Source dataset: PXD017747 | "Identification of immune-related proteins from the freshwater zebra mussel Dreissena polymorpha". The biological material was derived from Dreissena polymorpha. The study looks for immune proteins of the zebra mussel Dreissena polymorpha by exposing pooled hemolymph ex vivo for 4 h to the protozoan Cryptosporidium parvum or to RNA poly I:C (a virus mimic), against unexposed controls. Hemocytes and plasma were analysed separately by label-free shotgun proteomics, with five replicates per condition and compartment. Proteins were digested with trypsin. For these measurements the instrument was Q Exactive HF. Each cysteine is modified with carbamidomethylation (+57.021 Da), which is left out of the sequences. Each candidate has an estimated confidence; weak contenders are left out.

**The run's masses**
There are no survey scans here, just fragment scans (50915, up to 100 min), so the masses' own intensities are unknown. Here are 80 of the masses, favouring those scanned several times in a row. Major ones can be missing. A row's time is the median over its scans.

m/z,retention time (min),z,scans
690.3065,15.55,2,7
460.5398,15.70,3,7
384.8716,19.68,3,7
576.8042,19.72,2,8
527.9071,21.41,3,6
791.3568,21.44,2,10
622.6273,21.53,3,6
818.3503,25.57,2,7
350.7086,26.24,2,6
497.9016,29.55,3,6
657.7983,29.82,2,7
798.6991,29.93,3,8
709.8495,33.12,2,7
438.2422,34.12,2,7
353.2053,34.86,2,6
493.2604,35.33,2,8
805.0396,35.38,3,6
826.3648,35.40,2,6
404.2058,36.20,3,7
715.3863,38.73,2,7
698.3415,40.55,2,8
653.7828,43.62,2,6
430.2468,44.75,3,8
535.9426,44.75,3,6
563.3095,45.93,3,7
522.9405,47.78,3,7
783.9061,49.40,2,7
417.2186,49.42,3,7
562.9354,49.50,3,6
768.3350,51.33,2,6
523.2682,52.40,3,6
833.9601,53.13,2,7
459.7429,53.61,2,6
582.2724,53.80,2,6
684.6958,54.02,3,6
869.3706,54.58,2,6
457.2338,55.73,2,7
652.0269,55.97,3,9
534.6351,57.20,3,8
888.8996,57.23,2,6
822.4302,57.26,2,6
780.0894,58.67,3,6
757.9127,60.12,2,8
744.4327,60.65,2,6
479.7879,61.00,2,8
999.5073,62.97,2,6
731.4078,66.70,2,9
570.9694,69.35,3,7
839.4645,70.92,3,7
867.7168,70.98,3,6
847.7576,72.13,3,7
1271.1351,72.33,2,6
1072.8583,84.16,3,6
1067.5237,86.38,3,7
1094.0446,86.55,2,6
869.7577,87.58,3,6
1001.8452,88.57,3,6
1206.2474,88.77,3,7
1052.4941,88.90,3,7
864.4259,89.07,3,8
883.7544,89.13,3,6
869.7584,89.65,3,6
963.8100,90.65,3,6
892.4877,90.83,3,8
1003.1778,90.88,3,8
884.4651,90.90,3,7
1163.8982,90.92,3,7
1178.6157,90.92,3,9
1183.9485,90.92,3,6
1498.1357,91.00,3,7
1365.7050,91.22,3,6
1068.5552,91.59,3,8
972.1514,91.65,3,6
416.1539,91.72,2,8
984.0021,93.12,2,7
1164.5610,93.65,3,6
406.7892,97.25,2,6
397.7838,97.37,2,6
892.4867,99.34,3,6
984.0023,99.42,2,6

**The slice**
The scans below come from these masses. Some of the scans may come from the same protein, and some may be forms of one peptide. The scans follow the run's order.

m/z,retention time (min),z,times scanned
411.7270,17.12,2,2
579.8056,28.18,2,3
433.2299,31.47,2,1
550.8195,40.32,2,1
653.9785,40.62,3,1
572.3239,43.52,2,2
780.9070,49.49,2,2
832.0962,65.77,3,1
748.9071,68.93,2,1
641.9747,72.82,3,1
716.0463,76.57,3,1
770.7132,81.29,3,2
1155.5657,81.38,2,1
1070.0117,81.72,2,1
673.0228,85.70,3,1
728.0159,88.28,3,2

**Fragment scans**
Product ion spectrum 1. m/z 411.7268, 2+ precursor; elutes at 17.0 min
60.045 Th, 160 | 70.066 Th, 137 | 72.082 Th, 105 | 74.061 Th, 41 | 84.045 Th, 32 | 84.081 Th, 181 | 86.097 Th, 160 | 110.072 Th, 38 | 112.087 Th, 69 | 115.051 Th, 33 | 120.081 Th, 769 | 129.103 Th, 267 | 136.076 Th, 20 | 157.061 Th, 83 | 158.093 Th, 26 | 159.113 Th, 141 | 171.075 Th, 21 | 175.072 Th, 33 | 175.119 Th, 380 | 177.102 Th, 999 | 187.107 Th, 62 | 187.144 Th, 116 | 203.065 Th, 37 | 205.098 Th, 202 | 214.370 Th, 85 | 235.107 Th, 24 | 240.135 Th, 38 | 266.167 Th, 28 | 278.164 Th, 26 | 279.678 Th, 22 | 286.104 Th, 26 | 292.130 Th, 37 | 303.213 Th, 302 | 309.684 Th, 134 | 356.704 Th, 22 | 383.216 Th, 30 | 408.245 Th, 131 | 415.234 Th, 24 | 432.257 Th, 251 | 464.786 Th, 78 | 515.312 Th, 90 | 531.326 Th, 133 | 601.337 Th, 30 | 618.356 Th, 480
Proposed peptide: GFSVEKR, secure, 99%
From: Fibrinogen C-terminal domain-containing protein (DPMN_084409, A0A9D3YBR1)
Peak assignments:
mz,ion
60.045,immonium S
72.082,immonium V
84.045,immonium E-H2O
84.081,immonium K-NH3
112.087,immonium R-NH3
120.081,immonium F
158.093,y1-NH3
159.113,int. SV-CO
175.119,y1
177.102,a2
187.107,int. SV
205.098,b2
235.107,int. FS
266.167,y4^2
292.130,b3
303.213,y2
309.684,y5^2
383.216,y6^2
415.234,y3-NH3
432.257,y3
531.326,y4
601.337,y5-NH3
618.356,y5

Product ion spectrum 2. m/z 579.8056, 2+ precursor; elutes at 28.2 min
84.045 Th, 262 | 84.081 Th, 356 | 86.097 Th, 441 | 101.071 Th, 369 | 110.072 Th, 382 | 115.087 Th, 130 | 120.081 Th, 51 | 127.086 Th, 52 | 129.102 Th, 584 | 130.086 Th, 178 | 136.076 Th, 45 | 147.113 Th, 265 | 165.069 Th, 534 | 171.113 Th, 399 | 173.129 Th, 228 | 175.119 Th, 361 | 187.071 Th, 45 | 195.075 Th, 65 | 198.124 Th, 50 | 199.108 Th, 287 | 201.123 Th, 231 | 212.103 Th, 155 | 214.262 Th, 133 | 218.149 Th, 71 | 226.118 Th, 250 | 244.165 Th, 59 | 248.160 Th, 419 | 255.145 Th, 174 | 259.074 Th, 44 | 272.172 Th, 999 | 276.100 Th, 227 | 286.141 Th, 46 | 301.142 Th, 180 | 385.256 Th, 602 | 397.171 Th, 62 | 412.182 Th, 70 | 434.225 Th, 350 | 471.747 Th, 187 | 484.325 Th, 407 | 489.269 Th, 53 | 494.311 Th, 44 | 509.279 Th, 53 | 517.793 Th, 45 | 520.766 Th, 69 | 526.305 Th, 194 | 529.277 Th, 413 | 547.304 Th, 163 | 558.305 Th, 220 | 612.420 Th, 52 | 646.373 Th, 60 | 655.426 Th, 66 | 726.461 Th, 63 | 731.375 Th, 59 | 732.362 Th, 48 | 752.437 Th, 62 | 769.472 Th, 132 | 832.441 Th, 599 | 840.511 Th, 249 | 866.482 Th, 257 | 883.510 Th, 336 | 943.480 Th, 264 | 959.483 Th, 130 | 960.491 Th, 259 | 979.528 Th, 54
Proposed peptide: M[Oxidation]QNNK[Carbamyl]VLPR, probable, 90%
From: Alpha-macroglobulin receptor-binding domain-containing protein (DPMN_092859, A0A9D4L2A4)
Peak assignments:
mz,ion
84.045,immonium Q-NH3
86.097,immonium L/I
101.071,immonium Q
175.119,y1
212.103,b2-CH4SO
255.145,y2-NH3
259.074,b2-NH3
272.172,y2
276.100,b2
385.256,y3
484.325,y4
655.426,y5
752.437,y6-NH3
769.472,y6
866.482,y7-NH3
883.510,y7

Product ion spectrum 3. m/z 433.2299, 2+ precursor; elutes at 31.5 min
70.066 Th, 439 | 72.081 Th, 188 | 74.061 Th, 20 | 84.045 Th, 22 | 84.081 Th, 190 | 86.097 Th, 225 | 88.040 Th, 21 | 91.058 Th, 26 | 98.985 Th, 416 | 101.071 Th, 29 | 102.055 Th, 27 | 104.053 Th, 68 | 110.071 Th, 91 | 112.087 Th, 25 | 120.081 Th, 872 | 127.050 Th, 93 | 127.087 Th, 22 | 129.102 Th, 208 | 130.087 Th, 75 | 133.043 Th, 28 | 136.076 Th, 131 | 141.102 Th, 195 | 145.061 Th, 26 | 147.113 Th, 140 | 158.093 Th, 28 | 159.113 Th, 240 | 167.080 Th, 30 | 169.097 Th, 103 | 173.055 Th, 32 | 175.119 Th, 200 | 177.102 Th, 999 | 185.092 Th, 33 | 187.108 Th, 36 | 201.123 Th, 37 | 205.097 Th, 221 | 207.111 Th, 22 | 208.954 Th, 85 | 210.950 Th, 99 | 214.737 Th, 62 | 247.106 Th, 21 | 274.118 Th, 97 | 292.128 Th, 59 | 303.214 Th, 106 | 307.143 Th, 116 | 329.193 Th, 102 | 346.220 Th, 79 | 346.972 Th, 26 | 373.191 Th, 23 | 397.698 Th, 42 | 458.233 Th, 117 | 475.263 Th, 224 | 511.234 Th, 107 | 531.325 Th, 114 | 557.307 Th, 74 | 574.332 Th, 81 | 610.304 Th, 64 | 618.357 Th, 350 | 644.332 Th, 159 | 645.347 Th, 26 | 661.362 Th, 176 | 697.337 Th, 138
Against scan 1, the neutral mass is about 43.01 Da heavier. Recurring here: scan 1's b2, b3 and y1. Moved by the same mass: scan 1's y2 to 346.220, y3 to 475.263, y4 to 574.332, y5 to 661.362.
Proposed peptide: GFSVEK[Carbamyl]R, probable, 90%
From: Fibrinogen C-terminal domain-containing protein (DPMN_084409, A0A9D3YBR1)
Peak assignments:
mz,ion
72.081,immonium V
84.045,immonium E-H2O
102.055,immonium E
112.087,immonium R-NH3
120.081,immonium F
158.093,y1-NH3
159.113,int. SV-CO
169.097,int. SV-H2O
175.119,y1
177.102,a2
187.108,int. SV
205.097,b2
274.118,b3-H2O
292.128,b3
329.193,y2-NH3
346.220,y2
373.191,b4-H2O
458.233,y3-NH3
475.263,y3
557.307,y4-NH3
574.332,y4
644.332,y5-NH3
661.362,y5

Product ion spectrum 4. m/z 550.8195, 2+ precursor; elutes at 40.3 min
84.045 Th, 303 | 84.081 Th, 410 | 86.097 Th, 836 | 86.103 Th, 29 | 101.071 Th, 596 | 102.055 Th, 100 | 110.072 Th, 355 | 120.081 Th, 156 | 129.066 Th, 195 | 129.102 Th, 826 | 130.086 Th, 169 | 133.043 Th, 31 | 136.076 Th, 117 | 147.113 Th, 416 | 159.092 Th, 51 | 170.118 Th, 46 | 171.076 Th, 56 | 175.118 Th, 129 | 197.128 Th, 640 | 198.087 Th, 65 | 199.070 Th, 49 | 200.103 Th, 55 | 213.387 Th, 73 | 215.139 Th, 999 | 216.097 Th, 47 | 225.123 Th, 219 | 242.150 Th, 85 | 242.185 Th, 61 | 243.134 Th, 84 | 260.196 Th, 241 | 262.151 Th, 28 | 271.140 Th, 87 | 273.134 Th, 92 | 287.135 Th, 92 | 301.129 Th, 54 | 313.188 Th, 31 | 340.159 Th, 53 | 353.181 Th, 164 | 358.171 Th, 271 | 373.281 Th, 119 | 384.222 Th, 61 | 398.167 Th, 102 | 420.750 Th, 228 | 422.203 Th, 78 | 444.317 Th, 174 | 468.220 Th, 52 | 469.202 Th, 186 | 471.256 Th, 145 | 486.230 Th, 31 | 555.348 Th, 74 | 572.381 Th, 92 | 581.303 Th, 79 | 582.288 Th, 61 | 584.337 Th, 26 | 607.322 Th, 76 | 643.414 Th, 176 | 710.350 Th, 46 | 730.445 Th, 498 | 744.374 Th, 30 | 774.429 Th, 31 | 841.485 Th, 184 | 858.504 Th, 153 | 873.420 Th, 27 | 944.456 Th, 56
Proposed peptide: EIQSAQAIIK, secure, 99%
From: Alpha-macroglobulin receptor-binding domain-containing protein (DPMN_092859, A0A9D4L2A4)
Peak assignments:
mz,ion
84.045,immonium E-H2O
84.081,immonium K-NH3
86.097,immonium L/I
101.071,immonium Q
102.055,a1
129.102,y1-H2O
130.086,y1-NH3
147.113,y1
198.087,int. QS-H2O
200.103,int. AQ
215.139,a2
216.097,int. QS
225.123,b2-H2O
242.150,int. IQ
242.185,y2-H2O
243.134,b2
260.196,y2
271.140,int. AQA
287.135,int. QSA
313.188,int. QAI
353.181,b3-H2O
358.171,int. SAQA
373.281,y3
384.222,int. AQAI
420.750,y8-H2O^2
444.317,y4
555.348,y5-NH3
572.381,y5
643.414,y6
710.350,b7-H2O
730.445,y7
841.485,y8-NH3
858.504,y8

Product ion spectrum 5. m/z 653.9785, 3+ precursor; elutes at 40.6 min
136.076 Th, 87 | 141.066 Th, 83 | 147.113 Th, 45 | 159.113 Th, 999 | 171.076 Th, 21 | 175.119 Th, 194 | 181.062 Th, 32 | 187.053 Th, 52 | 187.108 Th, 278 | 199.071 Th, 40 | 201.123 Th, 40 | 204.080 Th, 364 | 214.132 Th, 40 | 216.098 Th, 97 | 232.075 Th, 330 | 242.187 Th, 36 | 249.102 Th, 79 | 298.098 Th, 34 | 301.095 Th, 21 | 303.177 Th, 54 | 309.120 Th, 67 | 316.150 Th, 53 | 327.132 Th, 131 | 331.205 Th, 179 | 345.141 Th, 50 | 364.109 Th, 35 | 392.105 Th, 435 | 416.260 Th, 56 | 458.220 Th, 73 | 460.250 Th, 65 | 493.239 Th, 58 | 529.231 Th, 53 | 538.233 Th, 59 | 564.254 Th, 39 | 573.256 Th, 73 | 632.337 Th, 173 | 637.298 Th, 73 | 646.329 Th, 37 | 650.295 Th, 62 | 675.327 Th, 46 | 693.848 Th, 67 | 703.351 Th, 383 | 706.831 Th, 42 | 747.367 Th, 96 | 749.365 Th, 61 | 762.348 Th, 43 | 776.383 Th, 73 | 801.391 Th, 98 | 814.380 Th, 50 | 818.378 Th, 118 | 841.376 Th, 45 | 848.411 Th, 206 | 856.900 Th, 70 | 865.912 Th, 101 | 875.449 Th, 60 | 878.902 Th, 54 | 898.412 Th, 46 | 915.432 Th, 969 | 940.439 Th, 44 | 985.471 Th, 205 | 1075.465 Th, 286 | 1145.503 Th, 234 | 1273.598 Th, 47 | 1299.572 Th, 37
Proposed peptide: not identified

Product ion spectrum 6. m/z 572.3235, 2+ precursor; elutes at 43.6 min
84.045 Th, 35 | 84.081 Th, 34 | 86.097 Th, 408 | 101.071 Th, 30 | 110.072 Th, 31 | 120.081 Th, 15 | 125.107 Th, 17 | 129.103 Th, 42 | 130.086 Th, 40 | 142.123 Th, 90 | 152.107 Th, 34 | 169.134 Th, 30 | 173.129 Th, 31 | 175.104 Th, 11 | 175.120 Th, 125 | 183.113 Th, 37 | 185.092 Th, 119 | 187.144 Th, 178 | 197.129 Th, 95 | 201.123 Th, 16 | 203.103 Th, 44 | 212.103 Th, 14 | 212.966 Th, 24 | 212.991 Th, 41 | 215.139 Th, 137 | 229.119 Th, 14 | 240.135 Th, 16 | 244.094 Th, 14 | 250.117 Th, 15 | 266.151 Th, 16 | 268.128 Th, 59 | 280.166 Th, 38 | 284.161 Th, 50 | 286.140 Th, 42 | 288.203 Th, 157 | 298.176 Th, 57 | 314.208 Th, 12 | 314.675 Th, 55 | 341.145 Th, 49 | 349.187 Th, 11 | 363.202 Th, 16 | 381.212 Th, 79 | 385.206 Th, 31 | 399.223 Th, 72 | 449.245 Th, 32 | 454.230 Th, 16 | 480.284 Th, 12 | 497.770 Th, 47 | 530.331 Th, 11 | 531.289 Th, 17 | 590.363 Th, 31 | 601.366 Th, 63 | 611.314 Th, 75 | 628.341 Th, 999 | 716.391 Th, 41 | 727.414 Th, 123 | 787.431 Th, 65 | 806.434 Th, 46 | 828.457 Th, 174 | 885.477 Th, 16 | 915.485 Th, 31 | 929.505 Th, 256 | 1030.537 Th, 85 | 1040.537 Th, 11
Proposed peptide: LTTTVPNELR, secure, 99%
From: Fibrinogen C-terminal domain-containing protein (DPMN_084409, A0A9D3YBR1)
Peak assignments:
mz,ion
84.045,immonium E-H2O
86.097,immonium L/I
173.129,int. TV-CO
175.120,y1
183.113,int. TV-H2O
185.092,int. TT-H2O
187.144,a2
197.129,b2-H2O
201.123,int. TV
203.103,int. TT
212.103,int. PN
215.139,b2
244.094,int. NE
288.203,y2
298.176,b3-H2O
314.675,y5^2
341.145,int. PNE
399.223,b4-H2O
454.230,int. PNEL
531.289,y4
611.314,y5-NH3
628.341,y5
727.414,y6
828.457,y7
929.505,y8

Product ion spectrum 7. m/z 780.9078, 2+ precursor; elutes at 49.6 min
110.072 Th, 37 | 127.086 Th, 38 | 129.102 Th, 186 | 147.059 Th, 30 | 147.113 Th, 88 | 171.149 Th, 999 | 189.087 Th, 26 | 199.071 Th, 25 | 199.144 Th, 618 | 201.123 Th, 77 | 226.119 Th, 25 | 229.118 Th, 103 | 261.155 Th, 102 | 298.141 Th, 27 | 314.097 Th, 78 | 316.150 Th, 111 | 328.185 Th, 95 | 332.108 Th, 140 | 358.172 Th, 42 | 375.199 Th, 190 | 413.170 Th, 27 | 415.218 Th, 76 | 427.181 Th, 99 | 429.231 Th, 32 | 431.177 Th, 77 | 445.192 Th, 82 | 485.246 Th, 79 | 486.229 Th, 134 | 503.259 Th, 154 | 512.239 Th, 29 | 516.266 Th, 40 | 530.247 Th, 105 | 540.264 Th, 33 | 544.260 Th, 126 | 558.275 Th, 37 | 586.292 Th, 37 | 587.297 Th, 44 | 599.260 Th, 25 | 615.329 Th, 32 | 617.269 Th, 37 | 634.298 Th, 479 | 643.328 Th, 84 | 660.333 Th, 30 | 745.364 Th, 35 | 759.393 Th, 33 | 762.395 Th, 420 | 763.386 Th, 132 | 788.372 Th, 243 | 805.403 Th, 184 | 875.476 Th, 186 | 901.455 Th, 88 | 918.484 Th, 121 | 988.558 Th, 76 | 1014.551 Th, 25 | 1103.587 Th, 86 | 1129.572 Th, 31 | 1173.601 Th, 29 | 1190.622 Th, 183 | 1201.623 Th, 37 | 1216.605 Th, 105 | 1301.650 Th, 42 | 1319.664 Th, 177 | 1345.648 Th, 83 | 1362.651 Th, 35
Proposed peptide: VVESDLIK[Carbamyl]MQNNK, probable, 90%
From: Alpha-macroglobulin receptor-binding domain-containing protein (DPMN_092859, A0A9D4L2A4)
Peak assignments:
mz,ion
129.102,y1-H2O
147.113,y1
171.149,a2
199.144,b2
201.123,int. VE-CO
229.118,int. VE
261.155,y2
298.141,int. VES-H2O
314.097,int. ESD-H2O
316.150,int. VES
328.185,b3
332.108,int. ESD
358.172,y3-NH3
375.199,y3
415.218,b4
429.231,int. SDLI
431.177,int. VESD
445.192,int. ESDL
485.246,y4-H2O
486.229,y4-NH3
503.259,y4
512.239,b5-H2O
530.247,b5
617.269,y5-NH3
634.298,y5
643.328,b6
788.372,y6-NH3
805.403,y6
901.455,y7-NH3
918.484,y7
1014.551,y8-NH3
1129.572,y9-NH3
1216.605,y10-NH3
1345.648,y11-NH3
1362.651,y11

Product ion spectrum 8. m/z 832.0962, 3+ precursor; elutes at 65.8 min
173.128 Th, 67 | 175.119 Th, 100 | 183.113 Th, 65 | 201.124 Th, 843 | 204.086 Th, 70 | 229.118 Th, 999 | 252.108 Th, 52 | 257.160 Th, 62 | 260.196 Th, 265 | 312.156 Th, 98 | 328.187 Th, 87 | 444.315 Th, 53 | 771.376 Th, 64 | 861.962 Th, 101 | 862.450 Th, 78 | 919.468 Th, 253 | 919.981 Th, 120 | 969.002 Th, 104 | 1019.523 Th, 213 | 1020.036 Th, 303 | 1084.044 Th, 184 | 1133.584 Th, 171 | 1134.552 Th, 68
Proposed peptide: VEVETVDYDSTREIQSAQAIIK, probable, 90%
From: Alpha-macroglobulin receptor-binding domain-containing protein (DPMN_092859, A0A9D4L2A4)
Peak assignments:
mz,ion
201.124,a2
229.118,b2
260.196,y2
328.187,b3
444.315,y4
861.962,y15^2
919.468,y16^2
969.002,y17^2
1019.523,y18^2
1084.044,y19^2
1133.584,y20^2

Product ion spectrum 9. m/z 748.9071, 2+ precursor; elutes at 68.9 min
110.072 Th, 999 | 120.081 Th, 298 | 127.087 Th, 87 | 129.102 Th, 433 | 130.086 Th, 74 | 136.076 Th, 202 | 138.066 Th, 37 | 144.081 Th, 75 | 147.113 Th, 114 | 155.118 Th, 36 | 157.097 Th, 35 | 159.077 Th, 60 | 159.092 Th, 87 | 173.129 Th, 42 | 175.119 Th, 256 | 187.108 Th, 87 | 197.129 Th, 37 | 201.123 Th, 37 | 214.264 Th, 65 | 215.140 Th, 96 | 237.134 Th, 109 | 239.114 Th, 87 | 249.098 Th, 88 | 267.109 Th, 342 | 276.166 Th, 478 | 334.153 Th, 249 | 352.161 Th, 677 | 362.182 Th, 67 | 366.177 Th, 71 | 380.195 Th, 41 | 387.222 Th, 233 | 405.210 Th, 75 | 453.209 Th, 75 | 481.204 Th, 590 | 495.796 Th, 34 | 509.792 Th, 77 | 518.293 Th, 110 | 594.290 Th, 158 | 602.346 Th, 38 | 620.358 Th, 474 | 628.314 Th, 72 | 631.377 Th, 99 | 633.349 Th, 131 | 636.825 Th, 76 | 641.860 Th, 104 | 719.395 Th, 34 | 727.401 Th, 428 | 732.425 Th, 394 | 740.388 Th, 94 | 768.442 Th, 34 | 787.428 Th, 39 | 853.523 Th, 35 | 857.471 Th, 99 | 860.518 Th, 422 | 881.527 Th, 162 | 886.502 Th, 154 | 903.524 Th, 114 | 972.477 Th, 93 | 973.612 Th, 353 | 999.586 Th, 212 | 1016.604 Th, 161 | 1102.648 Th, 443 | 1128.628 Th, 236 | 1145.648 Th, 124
Proposed peptide: DVHEIK[Carbamyl]TILETR, probable, 90%
From: Fibrinogen C-terminal domain-containing protein (DPMN_084409, A0A9D3YBR1)
Peak assignments:
mz,ion
110.072,immonium H
175.119,y1
187.108,a2
197.129,int. TI-H2O
215.140,int. TI
237.134,int. VH
239.114,int. HE-CO
249.098,int. HE-H2O
267.109,int. HE
276.166,y2
334.153,b3-H2O
352.161,b3
362.182,int. HEI-H2O
366.177,int. VHE
380.195,int. HEI
405.210,y3
453.209,a4
481.204,b4
518.293,y4
594.290,b5
631.377,y5
633.349,y10-NH3^2
641.860,y10^2
732.425,y6
740.388,prec-NH3^2
886.502,y7-NH3
903.524,y7
999.586,y8-NH3
1016.604,y8
1128.628,y9-NH3
1145.648,y9

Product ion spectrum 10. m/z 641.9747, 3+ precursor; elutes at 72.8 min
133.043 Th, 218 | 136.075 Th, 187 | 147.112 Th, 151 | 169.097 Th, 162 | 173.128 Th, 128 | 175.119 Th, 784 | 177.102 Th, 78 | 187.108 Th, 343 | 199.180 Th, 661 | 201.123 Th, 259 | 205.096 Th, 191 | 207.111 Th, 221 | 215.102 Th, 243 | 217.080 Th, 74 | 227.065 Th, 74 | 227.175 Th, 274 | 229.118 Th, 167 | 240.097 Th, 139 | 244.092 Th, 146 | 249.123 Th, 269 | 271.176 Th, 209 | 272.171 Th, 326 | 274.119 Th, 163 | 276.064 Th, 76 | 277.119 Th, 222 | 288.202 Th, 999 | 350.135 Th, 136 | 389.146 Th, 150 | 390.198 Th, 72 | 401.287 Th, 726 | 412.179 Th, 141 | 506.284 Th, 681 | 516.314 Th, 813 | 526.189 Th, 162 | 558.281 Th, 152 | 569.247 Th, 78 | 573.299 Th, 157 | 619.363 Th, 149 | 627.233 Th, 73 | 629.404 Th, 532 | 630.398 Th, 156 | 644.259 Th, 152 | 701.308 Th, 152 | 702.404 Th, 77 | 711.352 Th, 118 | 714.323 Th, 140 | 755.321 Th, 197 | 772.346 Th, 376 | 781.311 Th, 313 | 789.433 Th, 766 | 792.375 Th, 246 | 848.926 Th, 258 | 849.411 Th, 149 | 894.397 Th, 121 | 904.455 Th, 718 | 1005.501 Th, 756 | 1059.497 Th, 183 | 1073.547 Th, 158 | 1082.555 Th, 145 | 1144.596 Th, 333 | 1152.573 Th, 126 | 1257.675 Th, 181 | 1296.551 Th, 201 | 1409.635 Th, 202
Proposed peptide: VDEKDNAFTDCLDLLR, secure, 99%
From: Fibrinogen C-terminal domain-containing protein (DPMN_084409, A0A9D3YBR1)
Peak assignments:
mz,ion
133.043,immonium C(cam)
175.119,y1
187.108,a2
199.180,int. LL-CO
201.123,int. LD-CO
215.102,b2
217.080,int. TD
227.175,int. LL
229.118,int. LD
249.123,int. FT
271.176,y2-NH3
274.119,int. CL
276.064,int. DC
288.202,y2
389.146,int. DCL
401.287,y3
516.314,y4
629.404,y5
701.308,b6
755.321,b7-NH3
772.346,b7
789.433,y6
904.455,y7
1005.501,y8
1152.573,y9

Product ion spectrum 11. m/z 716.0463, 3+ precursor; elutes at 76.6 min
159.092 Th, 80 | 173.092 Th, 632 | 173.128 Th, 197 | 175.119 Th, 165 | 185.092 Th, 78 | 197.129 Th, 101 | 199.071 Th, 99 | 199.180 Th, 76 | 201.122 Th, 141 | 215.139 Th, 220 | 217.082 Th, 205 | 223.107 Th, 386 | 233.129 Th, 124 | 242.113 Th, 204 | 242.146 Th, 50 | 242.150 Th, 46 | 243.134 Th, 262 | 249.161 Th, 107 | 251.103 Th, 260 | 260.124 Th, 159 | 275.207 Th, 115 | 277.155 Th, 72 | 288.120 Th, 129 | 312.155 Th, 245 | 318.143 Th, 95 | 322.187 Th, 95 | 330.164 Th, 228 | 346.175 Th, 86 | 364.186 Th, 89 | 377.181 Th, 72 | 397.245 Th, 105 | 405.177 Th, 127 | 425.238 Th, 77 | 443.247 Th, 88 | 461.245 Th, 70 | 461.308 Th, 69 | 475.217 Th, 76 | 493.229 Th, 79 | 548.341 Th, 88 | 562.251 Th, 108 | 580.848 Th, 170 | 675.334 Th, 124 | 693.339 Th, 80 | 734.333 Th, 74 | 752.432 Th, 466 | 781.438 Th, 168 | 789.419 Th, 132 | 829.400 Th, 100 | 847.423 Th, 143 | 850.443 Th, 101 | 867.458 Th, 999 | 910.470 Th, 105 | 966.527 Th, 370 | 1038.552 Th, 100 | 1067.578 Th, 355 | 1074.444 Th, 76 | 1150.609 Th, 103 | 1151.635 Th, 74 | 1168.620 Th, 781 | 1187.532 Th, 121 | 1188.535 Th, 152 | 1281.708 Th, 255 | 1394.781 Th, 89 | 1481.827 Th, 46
Proposed peptide: TASYIESLITTVN[Deamidated]GFSSVKK, secure, 99%
From: Fibrinogen C-terminal domain-containing protein (DPMN_084409, A0A9D3YBR1)
Peak assignments:
mz,ion
173.092,b2
173.128,int. SL-CO
197.129,int. IT-H2O
199.071,int. ES-H2O
201.122,int. SL
215.139,int. IT
217.082,int. ES
223.107,int. SY-CO
242.113,b3-H2O
243.134,int. IE
249.161,int. YI-CO
251.103,int. SY
260.124,b3
275.207,y2
277.155,int. YI
312.155,int. IES-H2O
330.164,int. IES
346.175,int. SYI-H2O
364.186,int. SYI
405.177,b4-H2O
443.247,int. IESL
461.308,y4
493.229,int. SYIE
548.341,y5
734.333,b7-H2O
752.432,y7
847.423,b8-H2O
867.458,y8
966.527,y9
1067.578,y10
1150.609,y11-H2O
1168.620,y11
1281.708,y12
1394.781,y13
1481.827,y14

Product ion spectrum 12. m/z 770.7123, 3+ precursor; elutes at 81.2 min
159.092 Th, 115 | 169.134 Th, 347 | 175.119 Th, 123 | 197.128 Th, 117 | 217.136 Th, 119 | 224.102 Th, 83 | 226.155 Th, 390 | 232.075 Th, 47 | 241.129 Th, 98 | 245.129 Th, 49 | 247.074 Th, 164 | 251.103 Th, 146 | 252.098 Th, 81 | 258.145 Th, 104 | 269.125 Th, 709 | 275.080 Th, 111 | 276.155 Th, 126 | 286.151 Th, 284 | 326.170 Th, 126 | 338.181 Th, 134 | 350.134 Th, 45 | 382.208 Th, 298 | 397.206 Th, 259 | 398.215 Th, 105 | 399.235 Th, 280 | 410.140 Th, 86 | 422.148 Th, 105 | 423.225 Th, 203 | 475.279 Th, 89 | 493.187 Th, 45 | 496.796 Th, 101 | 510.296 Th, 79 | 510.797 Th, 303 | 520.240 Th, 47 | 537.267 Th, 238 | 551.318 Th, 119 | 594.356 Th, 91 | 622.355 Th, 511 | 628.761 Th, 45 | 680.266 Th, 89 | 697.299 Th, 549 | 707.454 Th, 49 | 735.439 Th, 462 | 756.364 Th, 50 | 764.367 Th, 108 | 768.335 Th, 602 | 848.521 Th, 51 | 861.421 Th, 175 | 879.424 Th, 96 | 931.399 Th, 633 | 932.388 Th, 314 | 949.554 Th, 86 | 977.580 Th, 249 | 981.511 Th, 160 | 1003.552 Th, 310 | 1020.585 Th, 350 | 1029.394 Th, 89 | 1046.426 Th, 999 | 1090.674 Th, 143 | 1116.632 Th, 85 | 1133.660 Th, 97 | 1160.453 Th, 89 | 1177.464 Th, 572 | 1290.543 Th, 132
Proposed peptide: K[Carbamyl]NLPKPVDALMEYACNFEK, outside chance, 35% / another sequence or form, favoured, 65%
From: Alpha-macroglobulin receptor-binding domain-containing protein (DPMN_092859, A0A9D4L2A4), if the peptide is right
Peak assignments:
mz,ion
258.145,y2-H2O
269.125,b2-NH3
276.155,y2
286.151,b2
382.208,b3-NH3
399.235,b3
422.148,int. CNF
423.225,y3
493.187,int. ACNF
520.240,y4-NH3
537.267,y4
680.266,y5-NH3
697.299,y5
768.335,y6
931.399,y7

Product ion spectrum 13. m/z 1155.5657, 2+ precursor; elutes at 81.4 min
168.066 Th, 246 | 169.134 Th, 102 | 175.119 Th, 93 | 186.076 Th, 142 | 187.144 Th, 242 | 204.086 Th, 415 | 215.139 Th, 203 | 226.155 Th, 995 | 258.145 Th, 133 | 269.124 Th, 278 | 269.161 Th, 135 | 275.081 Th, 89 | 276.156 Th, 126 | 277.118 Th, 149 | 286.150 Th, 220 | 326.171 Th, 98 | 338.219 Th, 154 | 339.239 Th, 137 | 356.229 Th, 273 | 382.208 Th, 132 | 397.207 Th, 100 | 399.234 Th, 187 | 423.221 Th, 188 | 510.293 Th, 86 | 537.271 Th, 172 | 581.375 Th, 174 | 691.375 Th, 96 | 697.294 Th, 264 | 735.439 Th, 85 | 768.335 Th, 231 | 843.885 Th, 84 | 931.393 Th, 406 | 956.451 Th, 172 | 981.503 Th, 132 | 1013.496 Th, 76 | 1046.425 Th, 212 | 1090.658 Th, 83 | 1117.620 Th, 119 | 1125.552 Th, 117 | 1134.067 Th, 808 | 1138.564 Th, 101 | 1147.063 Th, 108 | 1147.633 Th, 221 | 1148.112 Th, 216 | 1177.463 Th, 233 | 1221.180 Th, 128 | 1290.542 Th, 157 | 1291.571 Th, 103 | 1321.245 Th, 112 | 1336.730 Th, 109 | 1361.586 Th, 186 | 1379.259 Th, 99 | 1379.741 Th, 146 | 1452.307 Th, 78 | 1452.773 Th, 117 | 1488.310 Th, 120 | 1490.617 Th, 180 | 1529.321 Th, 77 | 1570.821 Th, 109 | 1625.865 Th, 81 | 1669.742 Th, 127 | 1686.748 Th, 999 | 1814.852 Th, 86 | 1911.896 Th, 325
Proposed peptide: K[Carbamyl]NLPKPVDALMEYACNFEK, probable, 85% / [Carbamyl]-KNLPKPVDALMEYACNFEK, outside chance, 5%
Too few site-determining ions to place the modification firmly.
From: Alpha-macroglobulin receptor-binding domain-containing protein (DPMN_092859, A0A9D4L2A4)
Peak assignments, assuming the first:
mz,ion
258.145,y2-H2O
269.124,b2-NH3
276.156,y2
286.150,b2
339.239,int. LPK
382.208,b3-NH3
399.234,b3
423.221,y3
537.271,y4
697.294,y5
768.335,y6
843.885,y14^2
931.393,y7
956.451,y16^2
1147.063,prec-NH3^2
1379.741,b12
1490.617,y12
1669.742,y14-NH3
1686.748,y14
1814.852,y15
1911.896,y16

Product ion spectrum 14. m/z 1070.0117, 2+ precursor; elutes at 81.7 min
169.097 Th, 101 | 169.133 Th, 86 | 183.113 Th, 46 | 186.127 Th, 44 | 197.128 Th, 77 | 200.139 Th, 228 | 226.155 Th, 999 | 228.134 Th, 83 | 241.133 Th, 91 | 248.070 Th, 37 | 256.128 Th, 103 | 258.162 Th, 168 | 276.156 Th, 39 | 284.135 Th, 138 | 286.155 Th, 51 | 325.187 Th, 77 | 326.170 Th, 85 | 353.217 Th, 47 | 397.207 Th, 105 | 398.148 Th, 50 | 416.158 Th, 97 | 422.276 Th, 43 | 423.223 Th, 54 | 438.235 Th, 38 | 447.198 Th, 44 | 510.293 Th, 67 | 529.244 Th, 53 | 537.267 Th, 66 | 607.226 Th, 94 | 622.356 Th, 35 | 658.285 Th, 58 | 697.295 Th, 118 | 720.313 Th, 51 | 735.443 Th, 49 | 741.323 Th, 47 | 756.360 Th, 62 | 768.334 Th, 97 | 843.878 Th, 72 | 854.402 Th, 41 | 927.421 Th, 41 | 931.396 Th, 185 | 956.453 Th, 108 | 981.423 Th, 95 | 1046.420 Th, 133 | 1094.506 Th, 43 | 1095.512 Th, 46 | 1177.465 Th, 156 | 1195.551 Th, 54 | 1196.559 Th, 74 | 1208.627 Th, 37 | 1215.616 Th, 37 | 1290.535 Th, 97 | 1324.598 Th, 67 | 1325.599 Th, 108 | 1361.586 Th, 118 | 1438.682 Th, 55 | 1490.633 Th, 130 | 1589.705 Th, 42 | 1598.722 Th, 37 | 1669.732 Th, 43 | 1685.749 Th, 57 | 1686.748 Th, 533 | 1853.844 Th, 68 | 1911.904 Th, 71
Compared with scan 13, the neutral mass is about 171.11 Da lighter. Recurring here: scan 13's y5, y6, y7, y12, y14, y14^2, y16 and y16^2. Shifted by that mass: that scan's b12 to 1208.627 (b11 here).
Proposed peptide: NLPKPVDALMEYACNFEK, secure, 99%
From: Alpha-macroglobulin receptor-binding domain-containing protein (DPMN_092859, A0A9D4L2A4)
Peak assignments:
mz,ion
200.139,a2
228.134,b2
276.156,y2
325.187,b3
422.276,int. PKPV
423.223,y3
537.267,y4
697.295,y5
768.334,y6
843.878,y14^2
931.396,y7
956.453,y16^2
1208.627,b11
1490.633,y12
1589.705,y13
1669.732,y14-NH3
1686.748,y14
1911.904,y16
Looks chimeric with: WVPASCIETINFLCYHAG, 2+, precursor 1069.49. Ions: y3 284.135, b2 286.155, y4 447.198, y5 607.226, y6 720.313, y8 981.423, y9 1094.506, y10 1195.551, y11 1324.598

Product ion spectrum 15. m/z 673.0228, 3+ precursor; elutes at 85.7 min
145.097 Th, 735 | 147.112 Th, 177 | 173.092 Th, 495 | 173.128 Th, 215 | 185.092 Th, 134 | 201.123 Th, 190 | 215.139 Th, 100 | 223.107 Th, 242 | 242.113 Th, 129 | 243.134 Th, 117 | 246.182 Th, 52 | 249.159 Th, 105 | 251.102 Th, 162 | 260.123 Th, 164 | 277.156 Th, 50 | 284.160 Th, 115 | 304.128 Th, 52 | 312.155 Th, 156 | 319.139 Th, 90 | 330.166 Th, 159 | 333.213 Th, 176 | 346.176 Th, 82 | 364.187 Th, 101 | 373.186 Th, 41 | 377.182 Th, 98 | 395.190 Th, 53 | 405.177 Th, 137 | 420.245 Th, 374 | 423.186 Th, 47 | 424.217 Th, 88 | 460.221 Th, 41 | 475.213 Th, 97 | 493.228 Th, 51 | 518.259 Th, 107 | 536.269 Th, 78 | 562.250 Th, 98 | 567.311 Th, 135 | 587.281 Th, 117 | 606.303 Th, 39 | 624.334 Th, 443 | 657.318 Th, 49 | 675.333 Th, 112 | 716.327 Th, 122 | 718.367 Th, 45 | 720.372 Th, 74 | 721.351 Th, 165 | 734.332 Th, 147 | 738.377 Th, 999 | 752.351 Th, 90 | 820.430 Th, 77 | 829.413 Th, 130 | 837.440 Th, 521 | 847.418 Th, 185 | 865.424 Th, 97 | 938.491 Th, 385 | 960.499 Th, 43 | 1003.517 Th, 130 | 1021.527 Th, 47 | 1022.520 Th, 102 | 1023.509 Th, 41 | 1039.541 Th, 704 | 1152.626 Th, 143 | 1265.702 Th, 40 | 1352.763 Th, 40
Against scan 11, this peptide measures about 129.07 Da lighter. The peaks in common include scan 11's b2 and b3. Shifted by that mass: that scan's y8 to 738.377 (y7 here), y9 to 837.440 (y8 here), y10 to 938.491 (y9 here), y11 to 1039.541 (y10 here), y12 to 1152.626 (y11 here).
Proposed peptide: TASYIESLITTVNGFSSVK, secure, 99%
From: Fibrinogen C-terminal domain-containing protein (DPMN_084409, A0A9D3YBR1)
Peak assignments:
mz,ion
145.097,a2
147.112,y1
173.092,b2
173.128,int. SL-CO
201.123,int. SL
215.139,int. IT
223.107,int. SY-CO
242.113,b3-H2O
243.134,int. IE
246.182,y2
249.159,int. YI-CO
251.102,int. SY
260.123,b3
277.156,int. YI
284.160,y5^2
312.155,int. IES-H2O
319.139,int. NGF
330.166,int. IES
333.213,y3
346.176,int. SYI-H2O
364.187,int. SYI
395.190,a4
405.177,b4-H2O
420.245,y4
423.186,b4
493.228,int. SYIE
518.259,b5-H2O
536.269,b5
567.311,y5
624.334,y6
720.372,y7-H2O
721.351,y7-NH3
734.332,b7-H2O
738.377,y7
752.351,b7
837.440,y8
847.418,b8-H2O
865.424,b8
938.491,y9
960.499,b9-H2O
1021.527,y10-H2O
1022.520,y10-NH3
1039.541,y10
1152.626,y11
1265.702,y12

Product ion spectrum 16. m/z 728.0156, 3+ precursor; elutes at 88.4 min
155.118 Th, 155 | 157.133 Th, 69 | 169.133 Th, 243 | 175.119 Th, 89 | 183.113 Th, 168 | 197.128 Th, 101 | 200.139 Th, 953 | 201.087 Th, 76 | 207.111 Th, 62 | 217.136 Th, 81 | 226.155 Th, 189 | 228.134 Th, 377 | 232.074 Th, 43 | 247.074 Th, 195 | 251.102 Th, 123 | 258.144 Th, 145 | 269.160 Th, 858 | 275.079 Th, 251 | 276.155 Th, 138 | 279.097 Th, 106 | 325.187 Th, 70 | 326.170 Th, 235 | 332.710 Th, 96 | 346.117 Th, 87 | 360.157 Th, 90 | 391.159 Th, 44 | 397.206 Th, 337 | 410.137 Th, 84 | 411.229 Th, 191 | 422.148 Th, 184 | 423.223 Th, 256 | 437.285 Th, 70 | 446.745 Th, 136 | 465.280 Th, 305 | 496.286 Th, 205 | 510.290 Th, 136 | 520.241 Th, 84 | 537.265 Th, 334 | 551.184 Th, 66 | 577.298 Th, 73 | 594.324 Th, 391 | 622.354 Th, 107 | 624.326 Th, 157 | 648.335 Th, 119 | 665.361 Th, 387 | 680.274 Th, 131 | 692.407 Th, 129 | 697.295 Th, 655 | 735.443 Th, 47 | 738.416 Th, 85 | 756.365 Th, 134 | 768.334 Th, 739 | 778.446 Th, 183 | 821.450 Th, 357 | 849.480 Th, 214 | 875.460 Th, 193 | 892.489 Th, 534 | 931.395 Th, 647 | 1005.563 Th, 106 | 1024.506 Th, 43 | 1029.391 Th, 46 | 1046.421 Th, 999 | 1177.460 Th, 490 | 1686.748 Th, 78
Compared with scan 14, the neutral mass is about 43.02 Da heavier. The peaks in common include scan 14's b3, y2, y3, y4, y5, y6, y7 and y14.
Proposed peptide: NLPK[Carbamyl]PVDALMEYACNFEK, probable, 90%
From: Alpha-macroglobulin receptor-binding domain-containing protein (DPMN_092859, A0A9D4L2A4)
Peak assignments:
mz,ion
200.139,a2
228.134,b2
258.144,y2-H2O
276.155,y2
325.187,b3
346.117,int. ACN
391.159,int. NFE
422.148,int. CNF
423.223,y3
465.280,int. PK[Carbamyl]PV
496.286,b4
520.241,y4-NH3
537.265,y4
680.274,y5-NH3
692.407,b6
697.295,y5
768.334,y6
931.395,y7
1686.748,y14

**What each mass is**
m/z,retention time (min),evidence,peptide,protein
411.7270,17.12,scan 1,GFSVEKR,Fibrinogen C-terminal domain-containing protein (A0A9D3YBR1)
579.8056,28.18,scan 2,M[Oxidation]QNNK[Carbamyl]VLPR,Alpha-macroglobulin receptor-binding domain-containing protein (A0A9D4L2A4)
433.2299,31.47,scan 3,GFSVEK[Carbamyl]R,Fibrinogen C-terminal domain-containing protein (A0A9D3YBR1)
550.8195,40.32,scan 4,EIQSAQAIIK,Alpha-macroglobulin receptor-binding domain-containing protein (A0A9D4L2A4)
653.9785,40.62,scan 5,not assigned,-
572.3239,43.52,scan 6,LTTTVPNELR,Fibrinogen C-terminal domain-containing protein (A0A9D3YBR1)
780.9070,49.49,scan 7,VVESDLIK[Carbamyl]MQNNK,Alpha-macroglobulin receptor-binding domain-containing protein (A0A9D4L2A4)
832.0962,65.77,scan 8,VEVETVDYDSTREIQSAQAIIK,Alpha-macroglobulin receptor-binding domain-containing protein (A0A9D4L2A4)
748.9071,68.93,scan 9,DVHEIK[Carbamyl]TILETR,Fibrinogen C-terminal domain-containing protein (A0A9D3YBR1)
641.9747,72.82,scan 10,VDEKDNAFTDCLDLLR,Fibrinogen C-terminal domain-containing protein (A0A9D3YBR1)
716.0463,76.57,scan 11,TASYIESLITTVN[Deamidated]GFSSVKK,Fibrinogen C-terminal domain-containing protein (A0A9D3YBR1)
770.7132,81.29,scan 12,K[Carbamyl]NLPKPVDALMEYACNFEK (only a guess),"Alpha-macroglobulin receptor-binding domain-containing protein (A0A9D4L2A4), if the peptide is right"
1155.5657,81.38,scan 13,K[Carbamyl]NLPKPVDALMEYACNFEK (site uncertain),Alpha-macroglobulin receptor-binding domain-containing protein (A0A9D4L2A4)
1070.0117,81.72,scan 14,NLPKPVDALMEYACNFEK,Alpha-macroglobulin receptor-binding domain-containing protein (A0A9D4L2A4)
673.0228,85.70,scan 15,TASYIESLITTVNGFSSVK,Fibrinogen C-terminal domain-containing protein (A0A9D3YBR1)
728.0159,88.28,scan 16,NLPK[Carbamyl]PVDALMEYACNFEK,Alpha-macroglobulin receptor-binding domain-containing protein (A0A9D4L2A4)

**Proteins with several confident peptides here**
- Scans 1, 3, 6, 9, 10, 11 and 15: 6 peptides of Fibrinogen C-terminal domain-containing protein (DPMN_084409, A0A9D3YBR1). These scans cover residues 67-73, 103-134, 139-154 and 228-237 of its 354 residues.
- Scans 2, 4, 7, 8, 13, 14 and 16: 6 peptides of Alpha-macroglobulin receptor-binding domain-containing protein (DPMN_092859, A0A9D4L2A4). These scans cover residues 332-348, 461-479 and 486-507 of its 598 residues. Scan 12 may belong here too.